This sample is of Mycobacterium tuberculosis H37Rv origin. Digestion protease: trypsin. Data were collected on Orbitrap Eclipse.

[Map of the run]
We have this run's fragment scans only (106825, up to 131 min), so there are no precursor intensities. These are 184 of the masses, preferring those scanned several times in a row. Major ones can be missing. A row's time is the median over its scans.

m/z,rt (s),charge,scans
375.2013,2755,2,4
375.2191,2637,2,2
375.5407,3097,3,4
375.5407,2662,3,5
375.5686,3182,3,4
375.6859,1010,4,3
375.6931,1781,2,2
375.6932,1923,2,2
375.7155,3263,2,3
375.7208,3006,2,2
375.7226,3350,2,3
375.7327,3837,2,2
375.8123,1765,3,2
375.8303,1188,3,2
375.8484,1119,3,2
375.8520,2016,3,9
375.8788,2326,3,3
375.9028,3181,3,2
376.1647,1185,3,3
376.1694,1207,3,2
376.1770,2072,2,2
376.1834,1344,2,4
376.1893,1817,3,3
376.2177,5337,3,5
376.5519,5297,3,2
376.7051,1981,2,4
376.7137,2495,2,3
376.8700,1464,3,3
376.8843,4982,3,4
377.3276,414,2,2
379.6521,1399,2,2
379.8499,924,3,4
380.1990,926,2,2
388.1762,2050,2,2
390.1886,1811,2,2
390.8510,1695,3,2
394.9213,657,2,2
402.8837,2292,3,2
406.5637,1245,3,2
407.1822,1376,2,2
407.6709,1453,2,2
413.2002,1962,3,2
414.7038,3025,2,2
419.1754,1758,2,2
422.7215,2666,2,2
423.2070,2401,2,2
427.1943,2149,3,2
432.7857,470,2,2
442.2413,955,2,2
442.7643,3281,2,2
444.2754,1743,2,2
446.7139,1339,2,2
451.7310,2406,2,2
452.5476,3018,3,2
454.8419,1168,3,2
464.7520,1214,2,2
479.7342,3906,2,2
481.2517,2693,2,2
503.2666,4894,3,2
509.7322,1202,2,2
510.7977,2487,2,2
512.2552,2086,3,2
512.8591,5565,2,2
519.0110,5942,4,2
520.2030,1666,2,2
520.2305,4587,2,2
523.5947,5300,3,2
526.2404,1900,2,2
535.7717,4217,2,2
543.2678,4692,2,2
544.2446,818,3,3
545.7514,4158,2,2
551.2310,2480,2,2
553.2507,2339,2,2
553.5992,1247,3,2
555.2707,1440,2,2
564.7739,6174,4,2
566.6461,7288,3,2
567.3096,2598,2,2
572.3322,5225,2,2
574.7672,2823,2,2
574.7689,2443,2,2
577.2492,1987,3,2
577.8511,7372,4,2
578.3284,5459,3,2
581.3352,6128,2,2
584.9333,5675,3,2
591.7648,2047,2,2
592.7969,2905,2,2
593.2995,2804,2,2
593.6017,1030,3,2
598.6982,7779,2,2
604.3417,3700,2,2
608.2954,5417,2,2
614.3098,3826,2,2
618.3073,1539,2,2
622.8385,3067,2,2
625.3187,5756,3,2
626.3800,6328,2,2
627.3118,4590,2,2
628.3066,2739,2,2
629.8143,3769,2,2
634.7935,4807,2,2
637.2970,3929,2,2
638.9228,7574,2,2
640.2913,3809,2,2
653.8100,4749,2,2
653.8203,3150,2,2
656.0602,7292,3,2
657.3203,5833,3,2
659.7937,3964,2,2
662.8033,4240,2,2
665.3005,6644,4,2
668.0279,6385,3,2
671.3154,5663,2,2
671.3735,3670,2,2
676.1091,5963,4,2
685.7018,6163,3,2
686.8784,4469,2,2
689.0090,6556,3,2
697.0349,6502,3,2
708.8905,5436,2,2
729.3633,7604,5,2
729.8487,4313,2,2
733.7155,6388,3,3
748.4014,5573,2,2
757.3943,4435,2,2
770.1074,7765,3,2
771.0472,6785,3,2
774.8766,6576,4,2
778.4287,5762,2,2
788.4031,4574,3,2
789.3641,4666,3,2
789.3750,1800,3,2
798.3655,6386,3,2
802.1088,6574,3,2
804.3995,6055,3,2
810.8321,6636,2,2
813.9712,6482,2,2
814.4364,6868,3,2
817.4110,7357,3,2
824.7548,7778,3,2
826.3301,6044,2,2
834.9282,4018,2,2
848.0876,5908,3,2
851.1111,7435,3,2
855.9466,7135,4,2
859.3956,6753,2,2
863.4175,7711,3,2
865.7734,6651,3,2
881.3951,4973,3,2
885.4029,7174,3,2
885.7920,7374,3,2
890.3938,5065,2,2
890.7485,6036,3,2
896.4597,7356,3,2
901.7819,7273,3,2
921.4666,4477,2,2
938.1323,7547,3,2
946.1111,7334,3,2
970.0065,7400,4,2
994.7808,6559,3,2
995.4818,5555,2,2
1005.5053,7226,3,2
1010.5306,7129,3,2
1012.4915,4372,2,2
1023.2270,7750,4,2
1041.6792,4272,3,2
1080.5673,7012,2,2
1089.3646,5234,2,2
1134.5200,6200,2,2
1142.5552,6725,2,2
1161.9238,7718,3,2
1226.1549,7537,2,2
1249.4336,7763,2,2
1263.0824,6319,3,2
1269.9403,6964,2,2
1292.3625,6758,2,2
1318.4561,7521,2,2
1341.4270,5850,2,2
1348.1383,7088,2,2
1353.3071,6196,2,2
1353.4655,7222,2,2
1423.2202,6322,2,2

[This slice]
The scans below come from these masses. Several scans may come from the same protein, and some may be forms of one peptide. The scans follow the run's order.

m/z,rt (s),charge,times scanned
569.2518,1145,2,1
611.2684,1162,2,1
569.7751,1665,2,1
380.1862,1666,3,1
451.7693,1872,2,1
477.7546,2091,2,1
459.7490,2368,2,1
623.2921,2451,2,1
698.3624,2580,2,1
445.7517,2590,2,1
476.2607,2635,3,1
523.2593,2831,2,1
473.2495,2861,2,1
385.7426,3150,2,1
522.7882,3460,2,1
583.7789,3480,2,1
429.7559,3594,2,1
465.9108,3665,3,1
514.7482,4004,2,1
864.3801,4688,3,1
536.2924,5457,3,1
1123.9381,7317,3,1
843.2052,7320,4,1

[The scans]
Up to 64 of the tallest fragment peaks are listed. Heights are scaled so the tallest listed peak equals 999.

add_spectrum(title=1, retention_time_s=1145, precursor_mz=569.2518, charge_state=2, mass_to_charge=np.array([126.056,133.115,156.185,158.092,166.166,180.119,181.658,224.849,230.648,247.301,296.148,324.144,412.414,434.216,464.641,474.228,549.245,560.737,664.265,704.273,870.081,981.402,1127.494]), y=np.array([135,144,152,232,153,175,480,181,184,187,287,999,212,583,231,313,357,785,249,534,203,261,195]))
Likeliest peptide: RTTDDDMAGR
Confidence: highly likely
Runners-up: none
Protein: Long-chain-fatty-acid--AMP ligase FadD28 (fadD28, P9WQ59)
Peak annotations:
434.22 → y4
549.25 → y5
664.27 → y6
981.40 → y9
474.23 → b4
704.27 → b6
158.09 → y1-NH3
560.74 → p-NH3++

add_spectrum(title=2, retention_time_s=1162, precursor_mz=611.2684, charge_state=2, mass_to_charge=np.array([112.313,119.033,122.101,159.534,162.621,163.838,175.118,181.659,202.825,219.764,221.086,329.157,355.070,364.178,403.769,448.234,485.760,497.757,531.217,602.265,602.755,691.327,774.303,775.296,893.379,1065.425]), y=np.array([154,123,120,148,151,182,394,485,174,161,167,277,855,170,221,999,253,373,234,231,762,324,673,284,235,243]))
Likeliest peptide: RGDSDQDAMAR
Confidence: almost certain
Runners-up: none
Protein: Long-chain-fatty-acid--AMP ligase FadD28 (fadD28, P9WQ59)
Peak annotations:
175.12 → y1
448.23 → y4
691.33 → y6
893.38 → y8
1065.43 → y10
329.16 → b3
531.22 → b5
774.30 → b7
602.27 → p-H2O++
602.76 → p-NH3++

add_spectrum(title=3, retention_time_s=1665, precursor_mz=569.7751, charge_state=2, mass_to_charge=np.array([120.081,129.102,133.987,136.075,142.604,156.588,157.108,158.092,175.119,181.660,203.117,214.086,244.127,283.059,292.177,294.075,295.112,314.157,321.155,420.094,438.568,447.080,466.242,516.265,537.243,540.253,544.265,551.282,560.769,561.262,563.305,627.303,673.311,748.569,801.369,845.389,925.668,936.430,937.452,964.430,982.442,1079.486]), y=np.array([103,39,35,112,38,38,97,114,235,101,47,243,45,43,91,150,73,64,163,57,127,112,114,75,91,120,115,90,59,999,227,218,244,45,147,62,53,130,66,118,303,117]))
Likeliest peptide: RGAC[Carbamidomethyl]VEQYR
Confidence: almost certain
Runners-up: none
Protein: Long-chain-fatty-acid--AMP ligase FadD28 (fadD28, P9WQ59)
Peak annotations:
175.12 → y1
466.24 → y3
982.44 → y8
544.27 → b5
673.31 → b6
801.37 → b7
964.43 → b8
157.11 → y1-H2O
158.09 → y1-NH3
321.16 → y2-NH3
936.43 → a8
560.77 → p-H2O++
561.26 → p-NH3++
136.08 → imm(Y)

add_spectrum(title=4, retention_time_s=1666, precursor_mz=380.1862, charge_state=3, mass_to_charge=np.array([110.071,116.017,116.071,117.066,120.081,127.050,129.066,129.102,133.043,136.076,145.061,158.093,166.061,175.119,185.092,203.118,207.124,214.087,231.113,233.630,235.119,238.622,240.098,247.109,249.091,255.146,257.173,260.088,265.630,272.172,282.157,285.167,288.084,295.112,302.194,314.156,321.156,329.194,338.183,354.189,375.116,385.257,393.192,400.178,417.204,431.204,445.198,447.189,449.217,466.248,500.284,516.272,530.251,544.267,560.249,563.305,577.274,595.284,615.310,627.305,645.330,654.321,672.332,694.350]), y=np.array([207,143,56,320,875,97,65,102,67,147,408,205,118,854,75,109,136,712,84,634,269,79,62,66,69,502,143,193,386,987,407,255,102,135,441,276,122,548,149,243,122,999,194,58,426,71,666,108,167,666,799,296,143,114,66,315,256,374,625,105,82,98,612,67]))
Likeliest peptide: RGAC[Carbamidomethyl]VEQYR
Confidence: almost certain
Runners-up: none
Protein: Long-chain-fatty-acid--AMP ligase FadD28 (fadD28, P9WQ59)
Peak annotations:
175.12 → y1
338.18 → y2
595.28 → y4
694.35 → y5
285.17 → b3
445.20 → b4
544.27 → b5
158.09 → y1-NH3
321.16 → y2-NH3
449.22 → y3-NH3
577.27 → y4-H2O
257.17 → a3
417.20 → a4
516.27 → a5
133.04 → imm(C(cam))
136.08 → imm(Y)

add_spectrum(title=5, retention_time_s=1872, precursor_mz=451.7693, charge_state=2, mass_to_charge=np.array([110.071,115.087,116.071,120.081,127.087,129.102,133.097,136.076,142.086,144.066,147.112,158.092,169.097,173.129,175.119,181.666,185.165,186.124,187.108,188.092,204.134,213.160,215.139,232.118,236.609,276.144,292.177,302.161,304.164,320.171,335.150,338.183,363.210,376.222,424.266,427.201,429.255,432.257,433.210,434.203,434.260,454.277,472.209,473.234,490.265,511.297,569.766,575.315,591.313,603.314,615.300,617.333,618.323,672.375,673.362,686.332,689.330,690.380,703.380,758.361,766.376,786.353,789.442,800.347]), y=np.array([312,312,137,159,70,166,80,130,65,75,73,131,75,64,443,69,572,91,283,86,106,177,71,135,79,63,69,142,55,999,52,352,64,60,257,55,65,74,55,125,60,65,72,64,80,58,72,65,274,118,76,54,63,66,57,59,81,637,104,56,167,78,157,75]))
Likeliest peptide: LVVTNGTAK
Confidence: almost certain
Runners-up: none
Protein: Possible penicillin-binding lipoprotein (Rv2864c, O33346)
Peak annotations:
147.11 → y1
376.22 → y4
490.27 → y5
591.31 → y6
690.38 → y7
789.44 → y8
213.16 → b2
129.10 → y1-H2O
473.23 → y5-NH3
672.38 → y7-H2O
673.36 → y7-NH3
185.17 → a2

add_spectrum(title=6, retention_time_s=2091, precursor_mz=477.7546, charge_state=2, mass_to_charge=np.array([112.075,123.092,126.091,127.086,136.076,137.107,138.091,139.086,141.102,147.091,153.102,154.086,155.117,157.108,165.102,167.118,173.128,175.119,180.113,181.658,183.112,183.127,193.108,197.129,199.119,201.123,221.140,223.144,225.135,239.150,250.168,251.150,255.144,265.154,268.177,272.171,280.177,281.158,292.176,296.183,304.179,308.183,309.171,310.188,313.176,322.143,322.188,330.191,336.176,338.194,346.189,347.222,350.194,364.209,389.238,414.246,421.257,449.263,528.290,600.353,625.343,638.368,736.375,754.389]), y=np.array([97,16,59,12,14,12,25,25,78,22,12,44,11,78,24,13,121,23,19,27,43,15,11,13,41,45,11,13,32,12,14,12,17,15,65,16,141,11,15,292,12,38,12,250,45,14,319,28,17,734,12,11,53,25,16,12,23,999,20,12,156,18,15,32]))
Likeliest peptide: SLEPNAAPR
Confidence: highly likely
Runners-up: none
Protein: Conserved protein (Rv3909, O05436)
Peak annotations:
175.12 → y1
272.17 → y2
414.25 → y4
528.29 → y5
625.34 → y6
313.18 → y6++
754.39 → y7
201.12 → b2
157.11 → y1-H2O
255.14 → y2-NH3
736.38 → y7-H2O
183.11 → b2-H2O
173.13 → a2

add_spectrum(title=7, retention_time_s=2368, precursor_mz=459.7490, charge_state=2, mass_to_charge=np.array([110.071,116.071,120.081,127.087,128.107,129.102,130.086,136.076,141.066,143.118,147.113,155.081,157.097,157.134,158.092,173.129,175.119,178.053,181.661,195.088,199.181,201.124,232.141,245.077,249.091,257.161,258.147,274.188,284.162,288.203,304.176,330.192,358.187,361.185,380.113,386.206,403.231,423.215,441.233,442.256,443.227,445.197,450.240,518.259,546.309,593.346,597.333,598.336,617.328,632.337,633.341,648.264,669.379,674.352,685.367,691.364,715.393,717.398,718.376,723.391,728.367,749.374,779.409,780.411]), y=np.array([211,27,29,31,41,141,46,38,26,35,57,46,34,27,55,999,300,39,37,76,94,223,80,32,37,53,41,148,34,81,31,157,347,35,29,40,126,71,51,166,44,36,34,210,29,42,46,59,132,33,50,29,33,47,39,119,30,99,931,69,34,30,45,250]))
Likeliest peptide: TVTVDEVR
Confidence: almost certain
Runners-up: none
Protein: Octanoyltransferase (lipB, P9WK83)
Peak annotations:
175.12 → y1
274.19 → y2
403.23 → y3
518.26 → y4
617.33 → y5
718.38 → y6
201.12 → b2
158.09 → y1-NH3
257.16 → y2-NH3
386.21 → y3-NH3
284.16 → b3-H2O
173.13 → a2
245.08 → DE internal
445.20 → TVDE internal

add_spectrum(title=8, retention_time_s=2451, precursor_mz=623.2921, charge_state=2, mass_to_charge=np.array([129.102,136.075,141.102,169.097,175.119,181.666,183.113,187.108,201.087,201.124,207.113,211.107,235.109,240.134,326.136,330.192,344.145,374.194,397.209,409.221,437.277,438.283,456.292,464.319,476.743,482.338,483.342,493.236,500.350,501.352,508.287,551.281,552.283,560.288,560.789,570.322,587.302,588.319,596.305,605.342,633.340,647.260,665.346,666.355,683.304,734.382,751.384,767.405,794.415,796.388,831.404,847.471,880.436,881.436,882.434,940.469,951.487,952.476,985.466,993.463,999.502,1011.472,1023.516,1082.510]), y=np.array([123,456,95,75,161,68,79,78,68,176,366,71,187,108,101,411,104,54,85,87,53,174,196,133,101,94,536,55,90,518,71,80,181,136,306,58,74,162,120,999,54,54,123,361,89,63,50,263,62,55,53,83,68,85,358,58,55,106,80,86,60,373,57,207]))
Likeliest peptide: YAEDTGTVAYR
Confidence: almost certain
Runners-up: none
Protein: Possible penicillin-binding lipoprotein (Rv2864c, O33346)
Peak annotations:
175.12 → y1
409.22 → y3
508.29 → y4
666.36 → y6
767.41 → y7
882.43 → y8
1011.47 → y9
1082.51 → y10
235.11 → b2
993.46 → y9-H2O
207.11 → a2
136.08 → imm(Y)

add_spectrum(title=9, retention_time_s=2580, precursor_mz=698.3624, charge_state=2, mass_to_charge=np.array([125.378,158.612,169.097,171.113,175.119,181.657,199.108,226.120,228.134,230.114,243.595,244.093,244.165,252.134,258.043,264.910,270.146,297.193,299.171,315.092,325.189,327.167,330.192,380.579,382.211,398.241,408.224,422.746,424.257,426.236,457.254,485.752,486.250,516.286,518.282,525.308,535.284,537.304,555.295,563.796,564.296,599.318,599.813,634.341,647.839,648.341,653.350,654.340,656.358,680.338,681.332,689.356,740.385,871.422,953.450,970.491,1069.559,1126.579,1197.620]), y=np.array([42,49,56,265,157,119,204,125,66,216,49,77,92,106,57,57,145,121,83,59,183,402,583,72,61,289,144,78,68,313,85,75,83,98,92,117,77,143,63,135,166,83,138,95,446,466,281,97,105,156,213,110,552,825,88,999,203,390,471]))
Likeliest peptide: TPAGVVMSHQNVR
Confidence: almost certain
Runners-up: none
Protein: Long-chain-fatty-acid--AMP ligase FadD28 (fadD28, P9WQ59)
Peak annotations:
175.12 → y1
516.29 → y4
653.35 → y5
740.39 → y6
871.42 → y7
970.49 → y8
485.75 → y8++
1069.56 → y9
535.28 → y9++
1126.58 → y10
563.80 → y10++
1197.62 → y11
599.32 → y11++
647.84 → y12++
199.11 → b2
270.15 → b3
327.17 → b4
426.24 → b5
525.31 → b6
252.13 → b3-H2O
408.22 → b5-H2O
171.11 → a2
299.17 → a4
398.24 → a5
689.36 → p-H2O++
169.10 → PA internal
226.12 → PAG internal
228.13 → AGV internal
325.19 → PAGV internal
424.26 → PAGVV internal
555.30 → PAGVVM internal
486.25 → y8++ iso1
564.30 → y10++ iso1
648.34 → y12++ iso1

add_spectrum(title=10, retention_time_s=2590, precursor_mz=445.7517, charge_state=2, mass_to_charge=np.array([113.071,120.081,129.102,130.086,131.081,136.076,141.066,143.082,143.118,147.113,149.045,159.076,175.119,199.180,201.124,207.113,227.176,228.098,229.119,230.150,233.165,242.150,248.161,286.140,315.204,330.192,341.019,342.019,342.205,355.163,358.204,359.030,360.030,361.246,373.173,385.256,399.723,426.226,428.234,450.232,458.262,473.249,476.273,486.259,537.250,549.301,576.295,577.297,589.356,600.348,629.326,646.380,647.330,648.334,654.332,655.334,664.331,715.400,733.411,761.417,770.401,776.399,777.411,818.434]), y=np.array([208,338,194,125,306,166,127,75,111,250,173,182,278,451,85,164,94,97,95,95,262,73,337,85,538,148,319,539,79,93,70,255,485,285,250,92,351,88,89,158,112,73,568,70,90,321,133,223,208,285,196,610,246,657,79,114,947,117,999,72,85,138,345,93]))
Likeliest peptide: ILDVSSTR
Confidence: almost certain
Runners-up: none
Protein: Conserved protein (Rv3909, O05436)
Peak annotations:
175.12 → y1
450.23 → y4
549.30 → y5
664.33 → y6
777.41 → y7
227.18 → b2
342.21 → b3
199.18 → a2
Probably co-isolated: GTSGIDLTK [z=2] - y1 147.11, b2 159.08, y2 248.16, y3 361.25, y4 476.27, y5 589.36, y6 646.38, y7 733.41

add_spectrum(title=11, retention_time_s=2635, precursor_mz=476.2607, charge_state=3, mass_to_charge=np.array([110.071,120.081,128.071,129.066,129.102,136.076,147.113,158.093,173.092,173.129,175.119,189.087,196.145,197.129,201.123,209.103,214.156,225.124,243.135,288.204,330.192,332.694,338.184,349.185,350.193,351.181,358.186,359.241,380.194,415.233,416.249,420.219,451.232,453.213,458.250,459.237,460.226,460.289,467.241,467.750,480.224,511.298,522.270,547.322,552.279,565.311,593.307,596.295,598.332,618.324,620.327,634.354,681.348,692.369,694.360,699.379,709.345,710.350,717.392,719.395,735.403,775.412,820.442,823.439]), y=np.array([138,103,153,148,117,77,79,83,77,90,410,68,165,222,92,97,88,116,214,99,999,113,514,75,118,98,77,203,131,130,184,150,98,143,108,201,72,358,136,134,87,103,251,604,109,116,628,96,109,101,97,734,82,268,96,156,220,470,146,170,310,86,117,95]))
Likeliest peptide: LEHAAAVTSSTALR
Confidence: almost certain
Runners-up: none
Protein: Conserved protein (Rv3909, O05436)
Peak annotations:
175.12 → y1
288.20 → y2
359.24 → y3
460.29 → y4
547.32 → y5
634.35 → y6
735.40 → y7
243.14 → b2
380.19 → b3
451.23 → b4
522.27 → b5
593.31 → b6
692.37 → b7
158.09 → y1-NH3
717.39 → y7-H2O
225.12 → b2-H2O
775.41 → b8-H2O
565.31 → a6
173.09 → TA internal
173.13 → VT-CO internal
189.09 → TS internal
201.12 → VT internal
209.10 → HA internal
351.18 → HAAA internal
110.07 → imm(H)

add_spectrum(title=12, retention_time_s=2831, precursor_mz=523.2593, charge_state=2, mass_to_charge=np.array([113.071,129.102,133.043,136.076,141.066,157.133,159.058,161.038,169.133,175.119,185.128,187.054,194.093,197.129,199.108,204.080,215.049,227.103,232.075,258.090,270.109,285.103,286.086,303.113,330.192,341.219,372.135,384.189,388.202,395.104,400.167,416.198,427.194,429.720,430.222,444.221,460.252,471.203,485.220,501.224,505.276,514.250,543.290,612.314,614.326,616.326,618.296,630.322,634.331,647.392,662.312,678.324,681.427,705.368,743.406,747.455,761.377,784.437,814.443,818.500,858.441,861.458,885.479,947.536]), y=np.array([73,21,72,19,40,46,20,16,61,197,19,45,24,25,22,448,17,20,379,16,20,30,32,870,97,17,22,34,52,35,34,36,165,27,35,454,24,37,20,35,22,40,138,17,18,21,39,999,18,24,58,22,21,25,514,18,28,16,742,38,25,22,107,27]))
Likeliest peptide: C[Carbamidomethyl]AAISVPGDR
Confidence: almost certain
Runners-up: none
Protein: Long-chain-fatty-acid--AMP ligase FadD28 (fadD28, P9WQ59)
Peak annotations:
175.12 → y1
444.22 → y4
543.29 → y5
630.32 → y6
743.41 → y7
814.44 → y8
885.48 → y9
232.08 → b2
303.11 → b3
416.20 → b4
427.19 → y4-NH3
612.31 → y6-H2O
285.10 → b3-H2O
485.22 → b5-H2O
133.04 → a1
204.08 → a2
388.20 → a4
514.25 → p-H2O++
157.13 → AI-CO internal
169.13 → VP-CO internal
185.13 → AI internal
197.13 → VP internal
270.11 → PGD internal

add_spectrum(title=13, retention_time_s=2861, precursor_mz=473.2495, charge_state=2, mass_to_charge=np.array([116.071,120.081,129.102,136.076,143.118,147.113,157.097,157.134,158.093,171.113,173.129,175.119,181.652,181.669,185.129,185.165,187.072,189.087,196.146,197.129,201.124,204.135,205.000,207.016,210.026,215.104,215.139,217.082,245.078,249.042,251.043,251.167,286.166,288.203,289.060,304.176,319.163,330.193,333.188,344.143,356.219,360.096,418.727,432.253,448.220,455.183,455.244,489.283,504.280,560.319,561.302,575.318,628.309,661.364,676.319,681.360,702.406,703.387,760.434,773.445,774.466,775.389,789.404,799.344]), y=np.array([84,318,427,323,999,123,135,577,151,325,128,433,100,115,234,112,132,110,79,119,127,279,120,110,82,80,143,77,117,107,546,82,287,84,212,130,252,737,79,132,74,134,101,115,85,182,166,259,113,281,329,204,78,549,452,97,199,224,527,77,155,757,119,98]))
Likeliest peptide: AVVDELDGK
Confidence: almost certain
Runners-up: none
Protein: Possible penicillin-binding lipoprotein (Rv2864c, O33346)
Peak annotations:
147.11 → y1
204.14 → y2
319.16 → y3
432.25 → y4
676.32 → y6
775.39 → y7
171.11 → b2
129.10 → y1-H2O
143.12 → a2

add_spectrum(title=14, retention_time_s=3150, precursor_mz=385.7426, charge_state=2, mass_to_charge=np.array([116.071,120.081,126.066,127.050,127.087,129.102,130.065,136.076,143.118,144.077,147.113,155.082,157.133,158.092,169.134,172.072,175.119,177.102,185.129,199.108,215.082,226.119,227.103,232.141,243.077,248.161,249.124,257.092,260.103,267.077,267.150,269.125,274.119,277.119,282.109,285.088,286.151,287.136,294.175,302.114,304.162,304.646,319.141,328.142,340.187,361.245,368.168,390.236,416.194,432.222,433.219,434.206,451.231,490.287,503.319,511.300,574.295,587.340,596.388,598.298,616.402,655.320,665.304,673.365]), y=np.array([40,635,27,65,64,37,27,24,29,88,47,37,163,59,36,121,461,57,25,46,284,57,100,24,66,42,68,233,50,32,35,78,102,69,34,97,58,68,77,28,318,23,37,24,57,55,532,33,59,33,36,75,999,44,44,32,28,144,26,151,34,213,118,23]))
Likeliest peptide: GPLLGSVK
Confidence: highly likely
Runners-up: none
Protein: Polyketide synthetase MbtC (Polyketide synthase) (mbtC, P71718)
Peak annotations:
147.11 → y1
390.24 → y4
503.32 → y5
616.40 → y6
155.08 → b2
129.10 → y1-H2O
127.09 → a2

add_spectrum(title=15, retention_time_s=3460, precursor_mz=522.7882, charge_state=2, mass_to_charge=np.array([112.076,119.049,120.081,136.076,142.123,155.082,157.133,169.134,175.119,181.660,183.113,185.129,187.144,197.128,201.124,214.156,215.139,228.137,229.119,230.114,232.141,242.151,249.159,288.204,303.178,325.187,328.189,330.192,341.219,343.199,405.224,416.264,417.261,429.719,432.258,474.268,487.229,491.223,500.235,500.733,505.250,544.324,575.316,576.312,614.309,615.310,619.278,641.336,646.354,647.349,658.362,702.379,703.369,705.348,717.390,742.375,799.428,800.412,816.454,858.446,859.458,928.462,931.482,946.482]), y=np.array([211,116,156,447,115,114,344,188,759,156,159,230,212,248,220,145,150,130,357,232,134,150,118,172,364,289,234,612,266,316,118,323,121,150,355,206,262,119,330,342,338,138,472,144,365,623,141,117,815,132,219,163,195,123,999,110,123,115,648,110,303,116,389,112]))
Likeliest peptide: IDVAATGELR
Confidence: almost certain
Runners-up: none
Protein: PD-(D/E)XK endonuclease-like domain-containing protein (Rv2119, O33254)
Peak annotations:
175.12 → y1
288.20 → y2
474.27 → y4
575.32 → y5
646.35 → y6
717.39 → y7
816.45 → y8
931.48 → y9
229.12 → b2
328.19 → b3
799.43 → y8-NH3
201.12 → a2
230.11 → ATG internal
242.15 → VAA internal
Probably co-isolated: ITQIYEGTNQIQR [z=3] - b2 215.14, y2 303.18, b3 343.20, y3 416.26, y4 544.32, y5 658.36

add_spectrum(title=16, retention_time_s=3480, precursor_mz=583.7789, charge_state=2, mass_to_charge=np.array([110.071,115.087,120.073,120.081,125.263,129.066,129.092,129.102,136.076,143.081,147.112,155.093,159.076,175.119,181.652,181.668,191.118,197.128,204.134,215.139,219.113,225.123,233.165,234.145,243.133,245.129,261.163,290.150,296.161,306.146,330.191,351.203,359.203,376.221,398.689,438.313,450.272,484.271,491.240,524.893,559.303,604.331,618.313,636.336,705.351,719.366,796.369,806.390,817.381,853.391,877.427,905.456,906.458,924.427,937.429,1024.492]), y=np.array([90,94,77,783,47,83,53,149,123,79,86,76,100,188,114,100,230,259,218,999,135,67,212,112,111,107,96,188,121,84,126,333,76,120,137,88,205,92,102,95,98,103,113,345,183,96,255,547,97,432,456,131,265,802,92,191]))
Likeliest peptide: EIAGC[Carbamidomethyl]GEVFGK
Confidence: almost certain
Runners-up: none
Protein: Possible penicillin-binding lipoprotein (Rv2864c, O33346)
Peak annotations:
147.11 → y1
204.13 → y2
351.20 → y3
450.27 → y4
636.34 → y6
796.37 → y7
398.69 → y7++
853.39 → y8
924.43 → y9
243.13 → b2
129.10 → y1-H2O
225.12 → b2-H2O
296.16 → b3-H2O
215.14 → a2
129.07 → AG internal
120.08 → imm(F)

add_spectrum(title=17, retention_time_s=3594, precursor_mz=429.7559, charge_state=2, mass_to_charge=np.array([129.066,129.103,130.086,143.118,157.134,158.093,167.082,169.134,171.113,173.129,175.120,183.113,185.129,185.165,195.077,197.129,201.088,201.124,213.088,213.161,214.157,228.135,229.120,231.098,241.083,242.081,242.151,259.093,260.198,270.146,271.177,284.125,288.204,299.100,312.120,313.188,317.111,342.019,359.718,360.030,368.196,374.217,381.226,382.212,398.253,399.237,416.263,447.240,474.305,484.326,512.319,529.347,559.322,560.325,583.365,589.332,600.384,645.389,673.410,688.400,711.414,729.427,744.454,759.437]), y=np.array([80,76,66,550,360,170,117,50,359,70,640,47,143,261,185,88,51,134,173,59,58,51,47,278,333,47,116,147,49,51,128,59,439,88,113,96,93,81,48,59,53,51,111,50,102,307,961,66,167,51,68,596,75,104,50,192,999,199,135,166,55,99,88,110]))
Likeliest peptide: VAVDVSLR
Confidence: almost certain
Runners-up: none
Protein: Conserved protein (Rv3909, O05436)
Peak annotations:
175.12 → y1
288.20 → y2
474.31 → y4
589.33 → y5
688.40 → y6
759.44 → y7
171.11 → b2
158.09 → y1-NH3
271.18 → y2-NH3
143.12 → a2

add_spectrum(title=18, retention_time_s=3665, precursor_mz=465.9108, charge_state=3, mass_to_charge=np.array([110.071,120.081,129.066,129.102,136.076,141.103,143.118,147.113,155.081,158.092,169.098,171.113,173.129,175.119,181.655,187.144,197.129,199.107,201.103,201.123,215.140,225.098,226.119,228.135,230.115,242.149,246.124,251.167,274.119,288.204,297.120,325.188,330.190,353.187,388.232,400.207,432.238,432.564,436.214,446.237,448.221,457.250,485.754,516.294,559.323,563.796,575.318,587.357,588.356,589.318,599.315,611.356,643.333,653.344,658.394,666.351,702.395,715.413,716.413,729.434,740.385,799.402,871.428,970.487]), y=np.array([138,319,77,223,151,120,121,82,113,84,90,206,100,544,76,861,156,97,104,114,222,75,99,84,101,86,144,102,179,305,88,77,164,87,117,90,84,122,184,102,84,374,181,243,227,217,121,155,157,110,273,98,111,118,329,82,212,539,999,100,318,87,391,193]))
The same neutral mass as scan 9, in a different charge state, but 18 min later. The peaks in common include that scan's y4, y5, y6, y7, y8, y8++, y10++ and y11++.
Likeliest peptide: TPAGVVMSHQNVR
Confidence: almost certain
Runners-up: none
Protein: Long-chain-fatty-acid--AMP ligase FadD28 (fadD28, P9WQ59)
Peak annotations:
175.12 → y1
388.23 → y3
516.29 → y4
653.34 → y5
740.39 → y6
871.43 → y7
436.21 → y7++
970.49 → y8
485.75 → y8++
563.80 → y10++
599.32 → y11++
199.11 → b2
158.09 → y1-NH3
171.11 → a2
242.15 → a3
226.12 → PAG internal
228.14 → AGV internal
325.19 → PAGV internal
110.07 → imm(H)

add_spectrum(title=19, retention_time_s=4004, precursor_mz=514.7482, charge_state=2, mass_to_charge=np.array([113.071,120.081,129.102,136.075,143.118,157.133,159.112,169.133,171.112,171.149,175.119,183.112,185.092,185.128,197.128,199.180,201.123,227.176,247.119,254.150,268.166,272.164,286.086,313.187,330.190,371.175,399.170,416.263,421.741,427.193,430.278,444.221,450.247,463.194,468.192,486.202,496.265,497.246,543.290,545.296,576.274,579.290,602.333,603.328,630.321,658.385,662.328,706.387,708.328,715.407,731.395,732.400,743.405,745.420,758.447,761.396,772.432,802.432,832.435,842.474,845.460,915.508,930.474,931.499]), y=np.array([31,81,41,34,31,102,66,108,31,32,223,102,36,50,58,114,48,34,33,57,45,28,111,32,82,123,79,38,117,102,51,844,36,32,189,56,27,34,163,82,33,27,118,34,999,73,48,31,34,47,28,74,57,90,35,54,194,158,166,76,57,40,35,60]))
Likeliest peptide: C[Pyro-carbamidomethyl]AAISVPGDR
Confidence: about even
Runners-up: none
Protein: Long-chain-fatty-acid--AMP ligase FadD28 (fadD28, P9WQ59), if the peptide is right
Peak annotations:
175.12 → y1
444.22 → y4
543.29 → y5
630.32 → y6
743.41 → y7
286.09 → b3
399.17 → b4
486.20 → b5
427.19 → y4-NH3
468.19 → b5-H2O
371.18 → a4
157.13 → AI-CO internal
169.13 → VP-CO internal
183.11 → IS-H2O internal
185.13 → AI internal
197.13 → VP internal
201.12 → IS internal
254.15 → VPG internal

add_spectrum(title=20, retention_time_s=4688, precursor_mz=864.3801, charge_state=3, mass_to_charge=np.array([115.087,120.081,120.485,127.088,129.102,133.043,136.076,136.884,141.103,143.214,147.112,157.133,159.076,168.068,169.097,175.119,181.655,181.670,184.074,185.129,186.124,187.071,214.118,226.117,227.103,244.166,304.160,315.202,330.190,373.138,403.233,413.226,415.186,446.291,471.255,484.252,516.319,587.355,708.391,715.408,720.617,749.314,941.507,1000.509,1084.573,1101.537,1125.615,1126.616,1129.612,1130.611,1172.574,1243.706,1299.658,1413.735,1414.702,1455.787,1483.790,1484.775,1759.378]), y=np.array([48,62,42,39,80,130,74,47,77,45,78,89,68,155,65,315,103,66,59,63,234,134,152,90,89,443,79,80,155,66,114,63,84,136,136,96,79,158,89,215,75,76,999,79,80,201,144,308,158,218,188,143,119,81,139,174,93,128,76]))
Likeliest peptide: not identified

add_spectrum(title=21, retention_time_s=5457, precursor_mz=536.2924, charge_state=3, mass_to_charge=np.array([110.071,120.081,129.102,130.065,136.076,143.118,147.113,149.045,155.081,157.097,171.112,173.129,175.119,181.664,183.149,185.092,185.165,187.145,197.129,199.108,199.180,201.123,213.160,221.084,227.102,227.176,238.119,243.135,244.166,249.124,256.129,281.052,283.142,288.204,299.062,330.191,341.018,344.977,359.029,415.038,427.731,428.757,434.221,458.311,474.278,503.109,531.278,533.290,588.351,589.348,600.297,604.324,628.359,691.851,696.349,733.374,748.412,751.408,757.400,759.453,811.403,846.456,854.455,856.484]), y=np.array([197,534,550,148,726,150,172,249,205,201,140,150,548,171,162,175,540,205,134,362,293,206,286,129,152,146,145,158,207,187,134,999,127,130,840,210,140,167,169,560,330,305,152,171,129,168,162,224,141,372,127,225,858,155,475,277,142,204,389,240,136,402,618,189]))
Likeliest peptide: IVTPSPGTPEGPWLR
Confidence: almost certain
Runners-up: none
Protein: Long-chain-fatty-acid--AMP ligase FadD28 (fadD28, P9WQ59)
Peak annotations:
175.12 → y1
288.20 → y2
474.28 → y3
628.36 → y5
757.40 → y6
854.46 → y7
427.73 → y7++
213.16 → b2
185.17 → a2
238.12 → PGT-H2O internal
256.13 → PGT internal

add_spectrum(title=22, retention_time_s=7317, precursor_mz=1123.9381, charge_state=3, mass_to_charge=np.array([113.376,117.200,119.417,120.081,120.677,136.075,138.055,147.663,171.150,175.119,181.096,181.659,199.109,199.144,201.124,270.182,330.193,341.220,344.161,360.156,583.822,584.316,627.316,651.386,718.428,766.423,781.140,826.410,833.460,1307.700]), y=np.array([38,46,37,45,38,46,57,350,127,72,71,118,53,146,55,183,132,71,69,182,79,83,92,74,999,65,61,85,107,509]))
Likeliest peptide: VVAAPFDPAVGAALAAAGTNPTVPTYLDPSLFVR at M+1
Confidence: about even
Runners-up: none
Protein: Conserved protein (Rv3909, O05436), if the peptide is right
Peak annotations:
175.12 → y1
718.43 → y6
833.46 → y7
1307.70 → y11
199.14 → b2
270.18 → b3
341.22 → b4
171.15 → a2
181.10 → PT-H2O internal
199.11 → PT internal
201.12 → TV internal
360.16 → PFD internal
627.32 → PFDPAV internal
120.08 → imm(F)
136.08 → imm(Y)

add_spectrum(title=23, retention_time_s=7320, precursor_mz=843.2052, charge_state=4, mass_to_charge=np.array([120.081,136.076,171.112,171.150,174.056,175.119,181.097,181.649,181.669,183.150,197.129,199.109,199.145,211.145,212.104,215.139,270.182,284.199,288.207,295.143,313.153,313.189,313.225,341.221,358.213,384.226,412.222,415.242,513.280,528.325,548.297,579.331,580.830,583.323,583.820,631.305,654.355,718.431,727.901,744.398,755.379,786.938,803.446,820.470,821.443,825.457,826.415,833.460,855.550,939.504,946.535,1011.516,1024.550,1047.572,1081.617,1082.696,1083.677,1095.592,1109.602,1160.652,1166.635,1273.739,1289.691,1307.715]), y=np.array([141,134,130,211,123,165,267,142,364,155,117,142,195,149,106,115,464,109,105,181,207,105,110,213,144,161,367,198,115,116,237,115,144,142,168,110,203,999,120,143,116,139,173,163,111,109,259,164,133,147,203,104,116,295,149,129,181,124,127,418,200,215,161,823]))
Likeliest peptide: VVAAPFDPAVGAALAAAGTNPTVPTYLDPSLFVR at M+1
Confidence: highly likely
Runners-up: none
Protein: Conserved protein (Rv3909, O05436)
Peak annotations:
175.12 → y1
718.43 → y6
833.46 → y7
946.54 → y8
1109.60 → y9
1307.72 → y11
654.36 → y11++
199.15 → b2
270.18 → b3
341.22 → b4
1024.55 → b11
1095.59 → b12
1166.64 → b13
1289.69 → y11-H2O
171.15 → a2
313.23 → a4
295.14 → TNP-H2O internal
313.15 → TNP internal
313.19 → GAAL internal
412.22 → NPTV internal
120.08 → imm(F)
136.08 → imm(Y)

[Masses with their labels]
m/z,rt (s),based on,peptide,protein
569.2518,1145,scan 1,RTTDDDMAGR,fadD28
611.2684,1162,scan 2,RGDSDQDAMAR,fadD28
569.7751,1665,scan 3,RGAC[Carbamidomethyl]VEQYR,fadD28
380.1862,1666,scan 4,RGAC[Carbamidomethyl]VEQYR,fadD28
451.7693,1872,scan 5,LVVTNGTAK,Possible penicillin-binding lipoprotein (O33346)
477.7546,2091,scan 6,SLEPNAAPR,Conserved protein (O05436)
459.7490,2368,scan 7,TVTVDEVR,lipB
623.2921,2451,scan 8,YAEDTGTVAYR,Possible penicillin-binding lipoprotein (O33346)
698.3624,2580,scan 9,TPAGVVMSHQNVR,fadD28
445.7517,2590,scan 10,ILDVSSTR,Conserved protein (O05436)
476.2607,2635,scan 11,LEHAAAVTSSTALR,Conserved protein (O05436)
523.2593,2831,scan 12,C[Carbamidomethyl]AAISVPGDR,fadD28
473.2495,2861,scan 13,AVVDELDGK,Possible penicillin-binding lipoprotein (O33346)
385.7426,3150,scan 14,GPLLGSVK,mbtC
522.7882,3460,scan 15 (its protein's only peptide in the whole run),IDVAATGELR,PD-(D/E)XK endonuclease-like domain-containing protein (O33254) (rests on one peptide)
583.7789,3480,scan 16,EIAGC[Carbamidomethyl]GEVFGK,Possible penicillin-binding lipoprotein (O33346)
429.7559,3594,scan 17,VAVDVSLR,Conserved protein (O05436)
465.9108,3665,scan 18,TPAGVVMSHQNVR,fadD28
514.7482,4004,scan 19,C[Pyro-carbamidomethyl]AAISVPGDR (only a guess),"fadD28, if the peptide is right"
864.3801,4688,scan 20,unknown,-
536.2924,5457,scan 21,IVTPSPGTPEGPWLR,fadD28
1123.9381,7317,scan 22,VVAAPFDPAVGAALAAAGTNPTVPTYLDPSLFVR at M+1 (uncertain),"Conserved protein (O05436), if the peptide is right"
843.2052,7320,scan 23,VVAAPFDPAVGAALAAAGTNPTVPTYLDPSLFVR at M+1,Conserved protein (O05436)

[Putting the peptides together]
- Scans 1, 2, 3, 4, 9, 12, 18 and 21: 6 peptides of Long-chain-fatty-acid--AMP ligase FadD28 (fadD28, P9WQ59). These scans cover residues 177-189, 279-288, 429-443, 489-498, 512-522 and 563-571 of its 580 residues. Scan 19 may belong here too.
- Scans 5, 8, 13 and 16: 4 peptides of Possible penicillin-binding lipoprotein (Rv2864c, O33346). These scans cover residues 86-96, 265-273 and 531-550 of its 603 residues.
- Scans 6, 10, 11, 17 and 23: 5 peptides of Conserved protein (Rv3909, O05436). These scans cover residues 89-102, 369-376, 436-469, 490-498 and 712-719 of its 802 residues. Scan 22 may belong here too.